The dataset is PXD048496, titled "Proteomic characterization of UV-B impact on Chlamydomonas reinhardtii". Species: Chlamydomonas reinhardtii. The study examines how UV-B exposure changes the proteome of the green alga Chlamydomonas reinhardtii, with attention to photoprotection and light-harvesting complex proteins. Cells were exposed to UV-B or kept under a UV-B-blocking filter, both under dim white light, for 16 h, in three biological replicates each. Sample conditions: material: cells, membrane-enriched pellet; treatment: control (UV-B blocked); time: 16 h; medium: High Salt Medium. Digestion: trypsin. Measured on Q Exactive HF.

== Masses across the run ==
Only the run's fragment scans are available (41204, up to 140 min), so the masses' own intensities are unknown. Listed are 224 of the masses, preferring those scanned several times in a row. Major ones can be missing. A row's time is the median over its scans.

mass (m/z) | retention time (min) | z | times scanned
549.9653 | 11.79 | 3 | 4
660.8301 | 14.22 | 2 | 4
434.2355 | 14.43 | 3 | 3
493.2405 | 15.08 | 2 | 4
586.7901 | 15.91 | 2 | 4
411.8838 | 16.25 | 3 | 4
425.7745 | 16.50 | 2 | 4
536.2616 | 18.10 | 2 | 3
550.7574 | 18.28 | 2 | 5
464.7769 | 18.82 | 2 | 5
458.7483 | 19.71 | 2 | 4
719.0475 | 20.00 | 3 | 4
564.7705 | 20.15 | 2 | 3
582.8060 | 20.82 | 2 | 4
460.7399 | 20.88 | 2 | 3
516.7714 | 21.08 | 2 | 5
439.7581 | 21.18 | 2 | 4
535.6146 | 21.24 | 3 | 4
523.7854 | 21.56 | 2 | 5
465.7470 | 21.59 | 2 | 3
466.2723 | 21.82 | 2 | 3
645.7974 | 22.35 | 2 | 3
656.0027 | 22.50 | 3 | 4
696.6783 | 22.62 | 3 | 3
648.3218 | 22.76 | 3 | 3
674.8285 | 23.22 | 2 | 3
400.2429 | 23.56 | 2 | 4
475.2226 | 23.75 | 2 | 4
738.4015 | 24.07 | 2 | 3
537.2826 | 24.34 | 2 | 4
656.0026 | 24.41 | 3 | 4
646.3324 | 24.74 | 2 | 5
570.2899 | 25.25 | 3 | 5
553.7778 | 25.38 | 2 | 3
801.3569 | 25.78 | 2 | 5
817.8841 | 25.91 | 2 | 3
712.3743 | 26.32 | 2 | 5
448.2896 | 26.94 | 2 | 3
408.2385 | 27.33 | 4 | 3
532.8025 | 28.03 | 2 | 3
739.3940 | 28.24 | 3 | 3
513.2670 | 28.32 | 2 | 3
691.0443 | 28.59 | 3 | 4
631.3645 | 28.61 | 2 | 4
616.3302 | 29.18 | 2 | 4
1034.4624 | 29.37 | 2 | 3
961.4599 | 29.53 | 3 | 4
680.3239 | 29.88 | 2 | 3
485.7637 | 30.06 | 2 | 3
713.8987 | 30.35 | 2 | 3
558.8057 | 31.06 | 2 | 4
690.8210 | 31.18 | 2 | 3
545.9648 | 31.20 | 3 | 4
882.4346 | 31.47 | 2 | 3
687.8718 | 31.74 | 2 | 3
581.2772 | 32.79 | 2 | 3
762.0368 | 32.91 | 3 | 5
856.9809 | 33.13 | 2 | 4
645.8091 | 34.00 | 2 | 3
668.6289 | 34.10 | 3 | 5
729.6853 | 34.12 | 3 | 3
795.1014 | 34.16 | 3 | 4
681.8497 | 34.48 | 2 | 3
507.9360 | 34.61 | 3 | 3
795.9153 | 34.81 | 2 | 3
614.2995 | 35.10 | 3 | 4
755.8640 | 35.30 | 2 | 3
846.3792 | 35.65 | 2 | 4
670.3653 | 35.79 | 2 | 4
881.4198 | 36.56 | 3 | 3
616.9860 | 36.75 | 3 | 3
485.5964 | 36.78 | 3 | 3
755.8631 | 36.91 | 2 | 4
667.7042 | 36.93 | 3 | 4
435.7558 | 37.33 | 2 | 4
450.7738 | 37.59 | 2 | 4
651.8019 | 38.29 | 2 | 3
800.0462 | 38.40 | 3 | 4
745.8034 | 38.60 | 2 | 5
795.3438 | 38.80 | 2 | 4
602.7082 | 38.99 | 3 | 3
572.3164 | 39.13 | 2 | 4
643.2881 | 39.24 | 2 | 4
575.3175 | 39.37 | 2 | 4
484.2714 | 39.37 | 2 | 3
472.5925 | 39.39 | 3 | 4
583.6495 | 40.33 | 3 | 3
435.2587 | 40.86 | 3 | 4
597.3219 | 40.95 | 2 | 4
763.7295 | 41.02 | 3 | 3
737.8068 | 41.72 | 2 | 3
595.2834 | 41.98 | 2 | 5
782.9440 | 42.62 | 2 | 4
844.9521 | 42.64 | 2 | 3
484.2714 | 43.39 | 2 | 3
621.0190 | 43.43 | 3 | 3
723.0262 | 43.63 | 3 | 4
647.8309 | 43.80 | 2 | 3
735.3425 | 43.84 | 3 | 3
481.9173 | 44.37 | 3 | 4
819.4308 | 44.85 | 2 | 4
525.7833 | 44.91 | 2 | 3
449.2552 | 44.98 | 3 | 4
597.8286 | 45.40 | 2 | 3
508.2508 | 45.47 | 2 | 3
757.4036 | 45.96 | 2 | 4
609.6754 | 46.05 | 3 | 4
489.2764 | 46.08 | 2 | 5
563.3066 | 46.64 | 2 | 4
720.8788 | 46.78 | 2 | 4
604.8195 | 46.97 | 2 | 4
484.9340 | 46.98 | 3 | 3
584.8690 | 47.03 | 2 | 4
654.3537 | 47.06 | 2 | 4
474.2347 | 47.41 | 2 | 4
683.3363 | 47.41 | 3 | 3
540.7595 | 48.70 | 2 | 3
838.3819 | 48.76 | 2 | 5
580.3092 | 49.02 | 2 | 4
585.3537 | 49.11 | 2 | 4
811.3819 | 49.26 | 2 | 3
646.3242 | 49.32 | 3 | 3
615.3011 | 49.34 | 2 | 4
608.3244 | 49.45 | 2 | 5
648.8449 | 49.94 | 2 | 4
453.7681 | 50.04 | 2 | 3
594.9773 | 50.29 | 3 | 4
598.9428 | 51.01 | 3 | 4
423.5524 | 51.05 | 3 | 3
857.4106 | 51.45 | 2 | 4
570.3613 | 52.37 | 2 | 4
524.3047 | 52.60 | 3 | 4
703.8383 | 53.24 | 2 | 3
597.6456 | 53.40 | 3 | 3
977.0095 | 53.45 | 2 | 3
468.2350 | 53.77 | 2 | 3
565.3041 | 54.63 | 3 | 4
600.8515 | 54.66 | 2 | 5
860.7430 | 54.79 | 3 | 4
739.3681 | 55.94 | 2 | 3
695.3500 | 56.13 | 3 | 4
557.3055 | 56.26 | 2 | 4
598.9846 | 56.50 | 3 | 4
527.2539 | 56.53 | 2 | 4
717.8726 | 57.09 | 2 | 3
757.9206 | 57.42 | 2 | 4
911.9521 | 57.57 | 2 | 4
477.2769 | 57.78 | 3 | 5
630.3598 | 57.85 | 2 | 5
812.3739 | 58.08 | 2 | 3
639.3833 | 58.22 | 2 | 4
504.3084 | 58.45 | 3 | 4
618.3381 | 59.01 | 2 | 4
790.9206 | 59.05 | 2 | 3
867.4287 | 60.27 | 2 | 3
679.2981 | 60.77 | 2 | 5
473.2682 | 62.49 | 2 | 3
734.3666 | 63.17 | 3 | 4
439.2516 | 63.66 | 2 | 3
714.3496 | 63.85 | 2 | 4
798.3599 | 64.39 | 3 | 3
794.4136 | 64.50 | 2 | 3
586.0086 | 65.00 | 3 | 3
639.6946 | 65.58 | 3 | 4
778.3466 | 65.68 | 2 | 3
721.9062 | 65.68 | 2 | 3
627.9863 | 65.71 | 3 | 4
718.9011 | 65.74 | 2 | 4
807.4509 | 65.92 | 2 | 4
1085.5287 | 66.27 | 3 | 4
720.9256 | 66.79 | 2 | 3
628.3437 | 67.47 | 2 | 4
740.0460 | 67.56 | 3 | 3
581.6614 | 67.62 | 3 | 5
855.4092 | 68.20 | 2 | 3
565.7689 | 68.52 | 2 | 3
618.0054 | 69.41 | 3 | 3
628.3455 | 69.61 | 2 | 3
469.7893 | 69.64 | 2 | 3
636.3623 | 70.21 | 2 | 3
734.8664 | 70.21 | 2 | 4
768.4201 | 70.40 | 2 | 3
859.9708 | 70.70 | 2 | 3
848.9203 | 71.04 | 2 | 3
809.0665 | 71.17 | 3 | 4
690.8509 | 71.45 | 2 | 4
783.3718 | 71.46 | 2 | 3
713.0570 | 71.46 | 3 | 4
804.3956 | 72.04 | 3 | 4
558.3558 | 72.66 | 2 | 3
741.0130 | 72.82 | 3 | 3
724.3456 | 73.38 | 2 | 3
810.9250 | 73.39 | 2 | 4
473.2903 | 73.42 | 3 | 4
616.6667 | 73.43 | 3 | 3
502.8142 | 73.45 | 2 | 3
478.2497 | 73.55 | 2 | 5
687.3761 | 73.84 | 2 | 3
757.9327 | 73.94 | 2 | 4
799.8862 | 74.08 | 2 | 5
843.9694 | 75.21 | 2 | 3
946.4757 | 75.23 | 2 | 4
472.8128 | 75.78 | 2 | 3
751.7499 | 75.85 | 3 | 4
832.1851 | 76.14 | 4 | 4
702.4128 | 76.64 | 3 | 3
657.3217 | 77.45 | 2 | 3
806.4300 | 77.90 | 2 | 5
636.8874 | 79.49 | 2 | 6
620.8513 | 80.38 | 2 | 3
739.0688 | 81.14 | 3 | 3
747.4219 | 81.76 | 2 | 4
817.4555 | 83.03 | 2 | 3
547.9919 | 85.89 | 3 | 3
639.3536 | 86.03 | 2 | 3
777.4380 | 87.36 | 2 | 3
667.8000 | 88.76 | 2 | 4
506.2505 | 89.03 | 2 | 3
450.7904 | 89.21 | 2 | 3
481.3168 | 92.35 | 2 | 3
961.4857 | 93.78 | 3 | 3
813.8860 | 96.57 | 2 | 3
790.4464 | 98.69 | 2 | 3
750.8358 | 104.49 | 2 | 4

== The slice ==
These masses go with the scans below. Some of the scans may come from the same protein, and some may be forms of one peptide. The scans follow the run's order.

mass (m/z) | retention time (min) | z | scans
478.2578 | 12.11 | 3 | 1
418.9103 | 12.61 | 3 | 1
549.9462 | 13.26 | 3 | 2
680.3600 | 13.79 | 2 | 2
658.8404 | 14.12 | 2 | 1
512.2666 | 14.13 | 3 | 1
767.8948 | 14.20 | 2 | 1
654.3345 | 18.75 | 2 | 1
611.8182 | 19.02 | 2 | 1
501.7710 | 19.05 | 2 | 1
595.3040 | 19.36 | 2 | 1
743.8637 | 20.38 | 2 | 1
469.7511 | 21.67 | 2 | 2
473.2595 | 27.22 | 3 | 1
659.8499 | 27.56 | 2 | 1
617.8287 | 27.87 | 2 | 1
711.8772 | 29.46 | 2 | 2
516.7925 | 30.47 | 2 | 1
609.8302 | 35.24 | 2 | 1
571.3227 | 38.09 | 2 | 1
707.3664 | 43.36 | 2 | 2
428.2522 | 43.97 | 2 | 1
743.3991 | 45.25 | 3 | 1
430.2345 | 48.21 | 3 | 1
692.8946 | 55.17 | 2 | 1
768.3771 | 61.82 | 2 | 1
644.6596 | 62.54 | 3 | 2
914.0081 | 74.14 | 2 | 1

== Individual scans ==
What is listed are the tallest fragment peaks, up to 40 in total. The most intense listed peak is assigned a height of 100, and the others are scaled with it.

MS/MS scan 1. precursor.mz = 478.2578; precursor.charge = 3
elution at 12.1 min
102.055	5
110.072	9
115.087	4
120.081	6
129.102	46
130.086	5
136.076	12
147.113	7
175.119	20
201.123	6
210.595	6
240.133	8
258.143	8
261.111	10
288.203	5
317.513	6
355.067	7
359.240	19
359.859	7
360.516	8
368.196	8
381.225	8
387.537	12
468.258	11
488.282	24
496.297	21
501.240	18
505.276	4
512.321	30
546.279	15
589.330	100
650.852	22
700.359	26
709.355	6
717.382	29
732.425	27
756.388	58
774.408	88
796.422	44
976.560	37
Explained peaks: y1 +R = 175.119; y2 +I = 288.203; y3 +A = 359.240; y4 +E = 488.282; y5 +T = 589.330; y6 +Q = 717.382; y7 +G = 774.408; y10²⁺ +GLM[Oxidation] = 546.279; b6 = 512.321; y6-NH3 = 700.359; b5-H2O = 381.225; Imm-E = 102.055
Peptide matches:
  VKGGGLM[Oxidation]GQTEAIR - 99%

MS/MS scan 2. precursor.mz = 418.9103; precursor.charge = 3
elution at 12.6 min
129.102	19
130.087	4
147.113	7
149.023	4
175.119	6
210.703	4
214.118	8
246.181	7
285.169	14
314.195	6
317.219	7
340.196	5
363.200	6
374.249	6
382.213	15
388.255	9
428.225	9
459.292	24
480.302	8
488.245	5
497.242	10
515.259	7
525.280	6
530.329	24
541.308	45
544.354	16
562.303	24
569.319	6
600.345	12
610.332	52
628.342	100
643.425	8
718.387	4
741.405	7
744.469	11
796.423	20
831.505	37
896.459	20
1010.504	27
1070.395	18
Explained peaks: y1 +K = 147.113; y2 +V = 246.181; y3 +A = 317.219; y4 +A = 388.255; y5 +A = 459.292; y6 +A = 530.329; y7²⁺ +P = 314.195; b5 = 541.308; b6 +S = 628.342; b7²⁺ +P = 363.200; b8 +A = 796.423; y1-H2O = 129.102; y1-NH3 = 130.087; b6-H2O = 610.332; a6 = 600.345; int(AAA) = 214.118; int(GRVD) = 428.225
Peptide matches:
  LGRVDSPAAAAVK - 99%

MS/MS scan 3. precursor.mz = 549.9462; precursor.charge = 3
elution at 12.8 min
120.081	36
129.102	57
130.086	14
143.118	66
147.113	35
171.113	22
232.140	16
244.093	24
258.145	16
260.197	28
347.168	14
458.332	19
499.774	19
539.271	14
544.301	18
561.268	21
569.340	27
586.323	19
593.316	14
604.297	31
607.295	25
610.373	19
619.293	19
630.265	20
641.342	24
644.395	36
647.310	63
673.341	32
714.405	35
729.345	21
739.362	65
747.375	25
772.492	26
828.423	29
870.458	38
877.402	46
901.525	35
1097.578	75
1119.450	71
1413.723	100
Explained peaks: y1 +K = 147.113; y2 +I = 260.197; y4 +VV = 458.332; y6 +GE = 644.395; y7 +K = 772.492; y8 +E = 901.525; y10²⁺ +AD = 544.301; y13²⁺ +DQM[Oxidation] = 739.362; b2 +AV = 171.113; y1-H2O = 129.102; y1-NH3 = 130.086; y9-H2O²⁺ = 499.774; y12-NH3²⁺ = 673.341; y13-CH4SO = 1413.723; a2 = 143.118; a3 = 258.145
Peptide matches:
  AVDQM[Oxidation]ADEKGEVVIK - 99%

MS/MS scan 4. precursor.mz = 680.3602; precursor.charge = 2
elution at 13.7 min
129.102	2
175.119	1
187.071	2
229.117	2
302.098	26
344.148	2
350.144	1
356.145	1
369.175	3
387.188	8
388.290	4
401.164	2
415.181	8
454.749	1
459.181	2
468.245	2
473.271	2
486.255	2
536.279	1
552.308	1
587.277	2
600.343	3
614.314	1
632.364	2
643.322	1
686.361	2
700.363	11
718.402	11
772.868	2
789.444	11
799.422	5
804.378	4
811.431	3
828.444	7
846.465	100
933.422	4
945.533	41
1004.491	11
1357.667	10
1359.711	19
Explained peaks: y3 +KLK = 388.290; y6 +SQD = 718.402; y7 +A = 789.444; y8 +G = 846.465; y9 +V = 945.533; y9²⁺ = 473.271; b2 +AD = 187.071; b3 +D = 302.098; b4 +L = 415.181; y1-H2O = 129.102; a4 = 387.188; precursor = 1359.711; int(DL) = 229.117
Peptide matches:
  ADDLVGASQDKLK - 99%

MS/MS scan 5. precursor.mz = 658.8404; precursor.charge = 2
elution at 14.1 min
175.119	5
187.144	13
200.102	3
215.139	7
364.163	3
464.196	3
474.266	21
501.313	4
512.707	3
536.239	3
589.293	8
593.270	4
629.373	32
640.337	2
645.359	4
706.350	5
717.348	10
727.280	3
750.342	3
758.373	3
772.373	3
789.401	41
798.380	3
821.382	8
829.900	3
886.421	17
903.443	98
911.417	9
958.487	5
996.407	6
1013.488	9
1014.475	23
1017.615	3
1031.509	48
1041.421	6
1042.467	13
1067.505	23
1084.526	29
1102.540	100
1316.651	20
Explained peaks: y1 +R = 175.119; y4 +NVI = 501.313; y6 +GA = 629.373; y7 +C[Carbamidomethyl] = 789.401; y8 +N = 903.443; y9 +Q = 1031.509; y10 +A = 1102.540; b2 +TL = 215.139; y7-NH3 = 772.373; y8-NH3 = 886.421; y9-NH3 = 1014.475; a2 = 187.144; int(AQ) = 200.102
Peptide matches:
  TLAQNC[Carbamidomethyl]GANVIR - 99%

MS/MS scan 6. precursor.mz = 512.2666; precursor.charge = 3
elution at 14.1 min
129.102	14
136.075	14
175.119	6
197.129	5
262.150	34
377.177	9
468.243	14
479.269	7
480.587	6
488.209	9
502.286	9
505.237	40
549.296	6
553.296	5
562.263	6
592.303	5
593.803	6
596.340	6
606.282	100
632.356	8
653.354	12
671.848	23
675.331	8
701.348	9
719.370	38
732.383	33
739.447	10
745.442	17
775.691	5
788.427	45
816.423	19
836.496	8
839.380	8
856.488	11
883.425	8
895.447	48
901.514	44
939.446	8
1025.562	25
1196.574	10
Explained peaks: y1 +R = 175.119; y2 +S = 262.150; y3 +D = 377.177; y4 +Q = 505.237; y5 +T = 606.282; y6 +L = 719.370; y8 +GY = 939.446; b4 = 468.243; b5 +K = 596.340; b6 +G = 653.354; b7 +Y = 816.423; y4-NH3 = 488.209; y6-H2O = 701.348; a2 = 197.129; a7 = 788.427; Imm-Y = 136.075
Peptide matches:
  [Gln->pyro-Glu]-QLKDKGYLTQDSR - 99%

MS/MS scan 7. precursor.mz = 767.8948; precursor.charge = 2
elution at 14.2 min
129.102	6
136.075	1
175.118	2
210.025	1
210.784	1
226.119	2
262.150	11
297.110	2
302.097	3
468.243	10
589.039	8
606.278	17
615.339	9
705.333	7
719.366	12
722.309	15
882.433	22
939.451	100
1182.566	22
Same neutral mass as scan 6, at another charge and at about the same time. The peaks in common include that scan's b4, y1, y2, y5, y6 and y8.
Explained peaks: y1 +R = 175.118; y2 +S = 262.150; y5 +TQD = 606.278; y6 +L = 719.366; y7 +Y = 882.433; y8 +G = 939.451; y10 +DK = 1182.566; b4 = 468.243; Imm-Y = 136.075
Peptide matches:
  [Gln->pyro-Glu]-QLKDKGYLTQDSR - 99%

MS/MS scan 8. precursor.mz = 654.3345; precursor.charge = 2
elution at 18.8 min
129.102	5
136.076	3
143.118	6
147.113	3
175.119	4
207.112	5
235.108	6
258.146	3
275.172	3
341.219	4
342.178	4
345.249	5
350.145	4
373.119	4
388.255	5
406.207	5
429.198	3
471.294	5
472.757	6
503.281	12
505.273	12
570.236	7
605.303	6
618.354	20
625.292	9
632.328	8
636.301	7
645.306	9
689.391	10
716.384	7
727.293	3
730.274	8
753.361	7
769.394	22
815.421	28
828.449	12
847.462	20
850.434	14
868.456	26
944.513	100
Explained peaks: y1 +R = 175.119; y4 +SSG = 406.207; y5 +V = 505.273; y6 +L = 618.354; y7 +A = 689.391; y9 +SA = 847.462; y10 +P = 944.513; y10²⁺ = 472.757; b2 +YA = 235.108; a2 = 207.112; Imm-Y = 136.076
Peptide matches:
  YAEPSAALVSSGR - 99%

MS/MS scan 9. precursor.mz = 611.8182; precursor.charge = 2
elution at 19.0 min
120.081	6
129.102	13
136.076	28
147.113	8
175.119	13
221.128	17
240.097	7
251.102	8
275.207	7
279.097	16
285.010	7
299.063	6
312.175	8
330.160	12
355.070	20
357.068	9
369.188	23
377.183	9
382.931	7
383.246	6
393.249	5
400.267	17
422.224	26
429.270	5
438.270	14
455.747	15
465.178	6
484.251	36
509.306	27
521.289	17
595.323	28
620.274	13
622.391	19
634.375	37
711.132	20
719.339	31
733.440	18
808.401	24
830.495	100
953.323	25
Explained peaks: y1 +K = 147.113; y4 +STS = 422.224; y5 +V = 521.289; y6 +L = 634.375; y7 +V = 733.440; y8 +P = 830.495; b2 +YD = 279.097; y1-H2O = 129.102; a2 = 251.102; Imm-Y = 136.076
Peptide matches:
  YDNPVLVSTSK - 99%

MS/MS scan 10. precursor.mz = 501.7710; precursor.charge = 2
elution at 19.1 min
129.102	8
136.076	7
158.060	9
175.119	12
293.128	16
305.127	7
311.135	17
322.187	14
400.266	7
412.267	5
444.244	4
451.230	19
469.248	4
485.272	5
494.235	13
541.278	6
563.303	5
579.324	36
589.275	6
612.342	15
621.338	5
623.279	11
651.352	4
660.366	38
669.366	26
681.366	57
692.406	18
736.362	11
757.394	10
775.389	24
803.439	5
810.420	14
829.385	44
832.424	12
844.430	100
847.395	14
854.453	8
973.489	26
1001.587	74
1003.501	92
Explained peaks: y1 +R = 175.119; y2 +F = 322.187; y3 +E = 451.230; y4 +K = 579.324; y5 +L = 692.406; b3 +[Gln->pyro-Glu]-QAQ = 311.135; y6-NH3 = 803.439; b3-H2O = 293.128; b7-H2O = 810.420
Peptide matches:
  [Gln->pyro-Glu]-QAQLKEFR - 99%

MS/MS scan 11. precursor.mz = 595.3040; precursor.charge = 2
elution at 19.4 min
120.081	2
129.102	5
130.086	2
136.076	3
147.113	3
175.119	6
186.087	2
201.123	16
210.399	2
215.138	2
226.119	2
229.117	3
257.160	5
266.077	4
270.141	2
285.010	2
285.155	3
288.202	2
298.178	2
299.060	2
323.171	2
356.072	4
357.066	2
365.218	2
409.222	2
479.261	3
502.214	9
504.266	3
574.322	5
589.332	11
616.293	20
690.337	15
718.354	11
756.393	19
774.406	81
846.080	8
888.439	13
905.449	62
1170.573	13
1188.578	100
Compared with scan 1, the neutral mass is about 243.16 Da lighter. Shared peaks include scan 1's y1, y2, y5 and y7.
Explained peaks: y1 +R = 175.119; y2 +I = 288.202; y5 +TEA = 589.332; y7 +GQ = 774.406; y8 +M = 905.449; b4 = 285.155; y7-H2O = 756.393; a4 = 257.160; int(GQ) = 186.087
Peptide matches:
  GGGLMGQTEAIR - 90%

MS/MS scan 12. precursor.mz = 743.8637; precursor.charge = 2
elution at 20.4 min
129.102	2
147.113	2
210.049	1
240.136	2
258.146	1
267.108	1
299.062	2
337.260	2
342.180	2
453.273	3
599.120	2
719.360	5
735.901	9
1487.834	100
Explained peaks: -
Peptide matches: unidentified

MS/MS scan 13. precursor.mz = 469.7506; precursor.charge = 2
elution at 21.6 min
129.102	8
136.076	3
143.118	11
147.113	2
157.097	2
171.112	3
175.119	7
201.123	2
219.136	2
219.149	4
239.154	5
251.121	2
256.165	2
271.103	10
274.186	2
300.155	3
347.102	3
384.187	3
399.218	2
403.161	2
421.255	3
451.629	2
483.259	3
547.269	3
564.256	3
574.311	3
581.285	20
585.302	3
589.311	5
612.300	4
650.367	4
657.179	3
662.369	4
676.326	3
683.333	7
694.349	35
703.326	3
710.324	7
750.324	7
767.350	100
Explained peaks: y2 +HD = 271.103; y3 +I = 384.187; y4 +V = 483.259; y5 +E = 612.300; y6 +A = 683.333; b2 +GV = 157.097; b3 +V = 256.165; a2 = 129.102
Peptide matches:
  GVVAEVIHD - 90%

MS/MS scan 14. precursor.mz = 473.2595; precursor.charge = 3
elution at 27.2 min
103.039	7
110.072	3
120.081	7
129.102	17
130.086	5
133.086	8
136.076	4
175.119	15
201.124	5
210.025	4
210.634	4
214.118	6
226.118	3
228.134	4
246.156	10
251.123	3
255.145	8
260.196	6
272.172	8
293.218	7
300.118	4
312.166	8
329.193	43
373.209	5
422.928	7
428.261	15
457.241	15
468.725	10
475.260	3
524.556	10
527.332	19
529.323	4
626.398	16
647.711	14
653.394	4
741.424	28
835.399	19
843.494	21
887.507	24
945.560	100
Explained peaks: y1 +R = 175.119; y3 +PG = 329.193; y4 +V = 428.261; y5 +V = 527.332; y6 +V = 626.398; y7 +D = 741.424; y3-NH3 = 312.166; a2 = 129.102; int(NKDV) = 457.241; Imm-F = 120.081
Peptide matches:
  GVMFNKDVVVPGR - 98%

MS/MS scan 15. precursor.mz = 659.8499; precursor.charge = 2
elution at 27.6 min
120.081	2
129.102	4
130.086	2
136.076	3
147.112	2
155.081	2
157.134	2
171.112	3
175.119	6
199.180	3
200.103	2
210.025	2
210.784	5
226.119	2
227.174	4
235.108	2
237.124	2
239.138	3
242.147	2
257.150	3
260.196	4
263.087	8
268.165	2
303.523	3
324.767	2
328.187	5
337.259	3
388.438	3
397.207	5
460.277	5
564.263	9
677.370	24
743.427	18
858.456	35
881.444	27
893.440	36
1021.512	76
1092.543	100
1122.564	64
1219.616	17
Explained peaks: y1 +K = 147.112; y2 +I = 260.196; y4 +AE = 460.277; y7 +SPV = 743.427; y8 +D = 858.456; y9 +Y = 1021.512; y10 +T = 1122.564; y11 +P = 1219.616; y1-H2O = 129.102; y1-NH3 = 130.086; int(VA) = 171.112; int(PVA) = 268.165; int(PVAE) = 397.207; Imm-Y = 136.076
Peptide matches:
  VPTYDSPVAEIK - 99%

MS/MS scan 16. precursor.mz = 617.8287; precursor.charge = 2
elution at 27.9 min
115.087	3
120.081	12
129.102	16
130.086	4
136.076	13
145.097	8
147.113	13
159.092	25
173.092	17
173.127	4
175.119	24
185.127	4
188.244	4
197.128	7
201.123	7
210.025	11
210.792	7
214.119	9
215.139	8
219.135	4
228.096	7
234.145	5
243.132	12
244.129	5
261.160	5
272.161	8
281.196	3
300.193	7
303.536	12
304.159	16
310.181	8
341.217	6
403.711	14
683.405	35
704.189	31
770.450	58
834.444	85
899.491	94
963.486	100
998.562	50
Explained peaks: y1 +R = 175.119; y7 = 834.444; y8 +E = 963.486; b2 +TA = 173.092; b3 +V = 272.161; y7-CH4SO = 770.450; y8-CH4SO = 899.491; y9-CH4SO = 998.562; a2 = 145.097
Peptide matches:
  TAVESAQM[Oxidation]LLR - 80%

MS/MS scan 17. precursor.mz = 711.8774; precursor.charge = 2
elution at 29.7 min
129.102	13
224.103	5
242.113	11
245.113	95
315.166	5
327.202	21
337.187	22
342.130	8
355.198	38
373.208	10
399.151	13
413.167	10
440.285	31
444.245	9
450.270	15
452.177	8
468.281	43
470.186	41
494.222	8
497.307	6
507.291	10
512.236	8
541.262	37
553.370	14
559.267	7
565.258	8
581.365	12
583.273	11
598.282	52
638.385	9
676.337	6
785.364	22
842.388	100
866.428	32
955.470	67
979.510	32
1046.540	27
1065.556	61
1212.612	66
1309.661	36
Explained peaks: y2 +PE = 245.113; y3 +K = 373.208; y4 +A = 444.245; y5 +D = 559.267; y7 +PE = 785.364; y8 +G = 842.388; y9 +L = 955.470; y12 +GSI = 1212.612; y13 +P = 1309.661; b4 = 355.198; b5 +I = 468.281; b6 +L = 581.365; b7 +G = 638.385; b10 +PED = 979.510; y5-H2O = 541.262; b4-H2O = 337.187; b5-H2O = 450.270; a4 = 327.202; a5 = 440.285; a6 = 553.370; int(PGS-H2O) = 224.103; int(PGS) = 242.113; int(DAK) = 315.166; int(PED) = 342.130; int(GPED) = 399.151; int(PEDA) = 413.167
Peptide matches:
  IPGSILGPEDAKPE - 99%

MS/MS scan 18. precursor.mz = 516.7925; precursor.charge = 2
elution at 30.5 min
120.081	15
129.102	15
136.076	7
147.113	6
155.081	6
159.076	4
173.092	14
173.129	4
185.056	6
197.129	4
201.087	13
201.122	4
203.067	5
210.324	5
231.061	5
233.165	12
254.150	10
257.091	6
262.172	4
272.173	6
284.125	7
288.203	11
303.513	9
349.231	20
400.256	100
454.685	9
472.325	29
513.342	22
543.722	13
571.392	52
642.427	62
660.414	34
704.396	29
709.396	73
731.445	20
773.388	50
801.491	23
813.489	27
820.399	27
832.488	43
Explained peaks: y1 +K = 147.113; y4 +PGV = 400.256; y5 +L = 513.342; y6 +F = 660.414; y7 +A = 731.445; y8 +T = 832.488; b2 +AE = 201.087; y1-H2O = 129.102; b3-H2O = 284.125; a2 = 173.092; int(PGV) = 254.150; Imm-F = 120.081
Peptide matches:
  AETAFLPGVK - 90%

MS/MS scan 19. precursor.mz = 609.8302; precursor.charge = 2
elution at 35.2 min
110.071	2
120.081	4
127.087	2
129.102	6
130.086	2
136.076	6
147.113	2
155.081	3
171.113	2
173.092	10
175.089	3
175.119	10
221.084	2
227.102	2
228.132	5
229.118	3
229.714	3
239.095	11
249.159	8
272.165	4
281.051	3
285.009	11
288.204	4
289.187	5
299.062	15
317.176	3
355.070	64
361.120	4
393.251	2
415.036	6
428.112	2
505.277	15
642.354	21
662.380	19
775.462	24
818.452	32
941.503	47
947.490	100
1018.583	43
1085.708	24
Explained peaks: y1 +R = 175.119; y2 +L = 288.204; y7 = 818.452; y8 +E = 947.490; b2 +TA = 173.092; b3 +V = 272.165; b2-H2O = 155.081
Peptide matches:
  TAVESAQMLLR - 95%

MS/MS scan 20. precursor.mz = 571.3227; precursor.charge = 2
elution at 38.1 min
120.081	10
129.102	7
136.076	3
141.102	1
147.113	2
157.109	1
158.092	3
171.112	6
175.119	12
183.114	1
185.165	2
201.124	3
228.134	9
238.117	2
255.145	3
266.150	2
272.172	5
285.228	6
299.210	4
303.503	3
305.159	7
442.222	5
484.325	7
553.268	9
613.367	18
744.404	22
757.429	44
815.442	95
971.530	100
Explained peaks: y1 +R = 175.119; y2 +P = 272.172; y4 +VI = 484.325; y5 +E = 613.367; y6 +M = 744.404; y7 +A = 815.442; y9 +GV = 971.530; b2 +AV = 171.112; b3 +G = 228.134; y1-H2O = 157.109; y1-NH3 = 158.092; y2-NH3 = 255.145
Peptide matches:
  AVGVAMEVIPR - 99%

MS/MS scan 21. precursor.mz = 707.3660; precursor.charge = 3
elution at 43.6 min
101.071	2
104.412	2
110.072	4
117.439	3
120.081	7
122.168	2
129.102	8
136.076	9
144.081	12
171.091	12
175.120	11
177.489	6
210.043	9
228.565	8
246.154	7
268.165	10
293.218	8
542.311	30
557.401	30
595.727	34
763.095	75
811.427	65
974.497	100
Explained peaks: -
Peptide matches: none found

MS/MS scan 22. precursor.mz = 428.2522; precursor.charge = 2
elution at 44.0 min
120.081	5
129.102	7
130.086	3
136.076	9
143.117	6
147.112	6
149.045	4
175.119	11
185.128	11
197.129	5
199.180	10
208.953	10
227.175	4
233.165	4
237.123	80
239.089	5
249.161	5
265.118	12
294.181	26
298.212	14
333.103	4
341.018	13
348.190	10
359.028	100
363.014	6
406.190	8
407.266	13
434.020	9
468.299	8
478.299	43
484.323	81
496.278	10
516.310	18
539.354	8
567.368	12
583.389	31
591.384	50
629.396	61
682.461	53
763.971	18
Explained peaks: y1 +K = 147.112; y2 +F = 294.181; y3 +L = 407.266; y4 +A = 478.299; y5 +I = 591.384; b2 +TY = 265.118; y1-H2O = 129.102; y1-NH3 = 130.086; a2 = 237.123; int(IAL) = 298.212; int(YIA) = 348.190; Imm-F = 120.081; Imm-Y = 136.076
Peptide matches:
  TYIALFK - 99%

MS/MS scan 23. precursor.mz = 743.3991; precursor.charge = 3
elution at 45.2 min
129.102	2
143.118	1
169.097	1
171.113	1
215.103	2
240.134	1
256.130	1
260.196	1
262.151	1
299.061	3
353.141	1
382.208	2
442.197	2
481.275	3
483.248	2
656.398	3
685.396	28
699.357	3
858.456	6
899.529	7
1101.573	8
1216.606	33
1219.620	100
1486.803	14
Against scan 15, the neutral mass is about 909.49 Da heavier. The peaks in common include scan 15's y2, y8 and y11.
Explained peaks: y2 +IK = 260.196; y6 = 656.398; y8 +DS = 858.456; y11 +PTY = 1219.620; b2 +VD = 215.103; y1-H2O = 129.102; int(AV-CO) = 143.118; int(PA) = 169.097; int(AV) = 171.113; int(PAA) = 240.134; int(SPA) = 256.130; int(PAAAA) = 382.208; int(PAAAAV) = 481.275
Peptide matches:
  VDSPAAAAVKVPTYDSPVAEIK - 60%

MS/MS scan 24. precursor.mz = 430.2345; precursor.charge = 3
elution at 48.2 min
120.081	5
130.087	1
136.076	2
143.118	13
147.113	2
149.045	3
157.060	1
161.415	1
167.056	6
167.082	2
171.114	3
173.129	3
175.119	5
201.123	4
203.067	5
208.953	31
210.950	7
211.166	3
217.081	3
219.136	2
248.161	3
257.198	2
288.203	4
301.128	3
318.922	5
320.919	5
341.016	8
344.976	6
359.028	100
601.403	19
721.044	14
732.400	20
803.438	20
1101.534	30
Explained peaks: y1 +K = 147.113; y2 +T = 248.161; y6 = 732.400; y7 +A = 803.438; b2 +GL = 171.114; y1-NH3 = 130.087; a2 = 143.118; Imm-Y = 136.076
Peptide matches:
  GLSDLAAHYLTK - 90%

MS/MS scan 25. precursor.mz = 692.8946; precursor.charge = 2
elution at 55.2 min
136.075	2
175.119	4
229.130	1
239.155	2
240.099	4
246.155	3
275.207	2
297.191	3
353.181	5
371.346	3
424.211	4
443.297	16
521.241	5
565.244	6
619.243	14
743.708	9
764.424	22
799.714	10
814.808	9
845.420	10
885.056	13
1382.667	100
Explained peaks: y2 +KK = 275.207; y4 +PA = 443.297; b2 +[Gln->pyro-Glu]-QQ = 240.099; b3 +L = 353.181
Peptide matches:
  [Gln->pyro-Glu]-QQLETFLVPAKK - 90%

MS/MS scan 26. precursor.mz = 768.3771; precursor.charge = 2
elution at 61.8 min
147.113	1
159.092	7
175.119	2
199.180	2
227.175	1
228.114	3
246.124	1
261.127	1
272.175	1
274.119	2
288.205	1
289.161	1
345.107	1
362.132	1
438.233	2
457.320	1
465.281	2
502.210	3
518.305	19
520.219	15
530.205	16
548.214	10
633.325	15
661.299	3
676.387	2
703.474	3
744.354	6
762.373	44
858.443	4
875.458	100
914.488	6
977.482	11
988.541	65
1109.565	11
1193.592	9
Explained peaks: y1 +R = 175.119; y2 +N = 289.161; y4 +TK = 518.305; y5 +D = 633.325; y6 +E = 762.373; y7 +L = 875.458; y7²⁺ = 438.233; y8 +L = 988.541; b3 +[Gln->pyro-Glu]-QYS = 362.132; b4 +W = 548.214; b5 +L = 661.299; b3-NH3 = 345.107; b4-H2O = 530.205; a4 = 520.219; int(LL-CO) = 199.180; int(LL) = 227.175; int(SW-CO) = 246.124; int(SW) = 274.119; Imm-W = 159.092
Peptide matches:
  [Gln->pyro-Glu]-QYSWLLEDTKNR - 99%

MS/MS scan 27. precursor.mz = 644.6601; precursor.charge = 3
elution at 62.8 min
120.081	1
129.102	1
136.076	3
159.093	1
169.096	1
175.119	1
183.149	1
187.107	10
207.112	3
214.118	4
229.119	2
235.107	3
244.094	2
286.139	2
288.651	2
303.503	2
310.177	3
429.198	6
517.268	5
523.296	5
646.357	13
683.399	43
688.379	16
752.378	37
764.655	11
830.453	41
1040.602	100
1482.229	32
Explained peaks: y5 = 683.399; y6 +F = 830.453; y8 +PL = 1040.602; b3 +DVA = 286.139; y1-H2O = 129.102; a2 = 187.107; int(AY-CO) = 207.112; int(AY) = 235.107; int(DQ) = 244.094; Imm-F = 120.081; Imm-Y = 136.076; Imm-W = 159.093
Peptide matches:
  DVAYADQEPLFPWRPK - 90%

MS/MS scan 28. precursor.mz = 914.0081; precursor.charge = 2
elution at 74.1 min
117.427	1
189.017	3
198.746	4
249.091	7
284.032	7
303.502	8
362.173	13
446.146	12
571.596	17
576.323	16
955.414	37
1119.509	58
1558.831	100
Explained peaks: -
Peptide matches: no confident match

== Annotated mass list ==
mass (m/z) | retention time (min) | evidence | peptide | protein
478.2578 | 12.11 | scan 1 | VKGGGLM[Oxidation]GQTEAIR | rps9
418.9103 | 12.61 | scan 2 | LGRVDSPAAAAVK | Plant heme peroxidase family profile domain-containing protein (A8JG56)
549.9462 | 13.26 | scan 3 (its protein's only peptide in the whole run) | AVDQM[Oxidation]ADEKGEVVIK | Succinate--CoA ligase [ADP-forming] subunit beta, mitochondrial (A8IQ05) (rests on one peptide)
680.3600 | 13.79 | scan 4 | ADDLVGASQDKLK | TRXH
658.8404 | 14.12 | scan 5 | TLAQNC[Carbamidomethyl]GANVIR | T-complex protein 1 subunit gamma (A8II42)
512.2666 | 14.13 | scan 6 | [Gln->pyro-Glu]-QLKDKGYLTQDSR | rps9
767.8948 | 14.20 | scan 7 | [Gln->pyro-Glu]-QLKDKGYLTQDSR | rps9
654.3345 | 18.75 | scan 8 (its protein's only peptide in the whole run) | YAEPSAALVSSGR | MIF4G domain-containing protein (A0A2K3D496) (rests on one peptide)
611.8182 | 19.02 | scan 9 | YDNPVLVSTSK | IDA4
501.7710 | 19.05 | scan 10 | [Gln->pyro-Glu]-QAQLKEFR | Plant heme peroxidase family profile domain-containing protein (A8JG56)
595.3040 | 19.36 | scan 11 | GGGLMGQTEAIR | rps9
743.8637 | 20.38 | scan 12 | unknown | -
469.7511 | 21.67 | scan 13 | GVVAEVIHD | Uncharacterized protein (A0A2K3D552)
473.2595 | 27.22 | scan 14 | GVMFNKDVVVPGR | T-complex protein 1 subunit gamma (A8II42)
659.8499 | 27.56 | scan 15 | VPTYDSPVAEIK | Plant heme peroxidase family profile domain-containing protein (A8JG56)
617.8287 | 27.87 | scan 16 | TAVESAQM[Oxidation]LLR (uncertain) | T-complex protein 1 subunit gamma (A8II42), if the peptide is right
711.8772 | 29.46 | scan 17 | IPGSILGPEDAKPE | COX90
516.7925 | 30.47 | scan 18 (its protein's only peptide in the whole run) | AETAFLPGVK | Peptidase M50 domain-containing protein (A8J375) (rests on one peptide)
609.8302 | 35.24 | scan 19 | TAVESAQMLLR | T-complex protein 1 subunit gamma (A8II42)
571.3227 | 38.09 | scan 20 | AVGVAMEVIPR | T-complex protein 1 subunit gamma (A8II42)
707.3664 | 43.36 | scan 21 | unknown | -
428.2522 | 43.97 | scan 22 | TYIALFK | rpl23
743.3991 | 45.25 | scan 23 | VDSPAAAAVKVPTYDSPVAEIK (uncertain) | Plant heme peroxidase family profile domain-containing protein (A8JG56), if the peptide is right
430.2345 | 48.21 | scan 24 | GLSDLAAHYLTK | T-complex protein 1 subunit gamma (A8II42)
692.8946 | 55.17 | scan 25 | [Gln->pyro-Glu]-QQLETFLVPAKK | IDA4
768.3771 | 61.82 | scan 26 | [Gln->pyro-Glu]-QYSWLLEDTKNR | Glucose-1-phosphate adenylyltransferase (A0A2K3CZF3)
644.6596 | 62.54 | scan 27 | DVAYADQEPLFPWRPK | Uncharacterized protein (A0A2K3DX26)
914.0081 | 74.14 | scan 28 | unknown | -

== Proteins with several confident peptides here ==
- Scans 1, 6, 7 and 11: 3 peptides of Small ribosomal subunit protein uS9c (rps9, O20029). These scans cover residues 98-111 and 158-170 of its 191 residues.
- Scans 2, 10 and 15: 3 peptides of Plant heme peroxidase family profile domain-containing protein (CHLRE_05g233900v5, A8JG56). These scans cover residues 79-86 and 217-241 of its 347 residues. Scan 23 may belong here too.
- Scans 5, 14, 19, 20 and 24: 5 peptides of T-complex protein 1 subunit gamma (CHLRE_10g443250v5, A8II42). These scans cover residues 215-227, 294-305, 438-460 and 507-517 of its 555 residues. Scan 16 may belong here too.
- Scans 9 and 25: 2 peptides of 28 kDa inner dynein arm light chain, axonemal (IDA4, Q39604). These scans cover residues 11-21 and 232-243 of its 253 residues.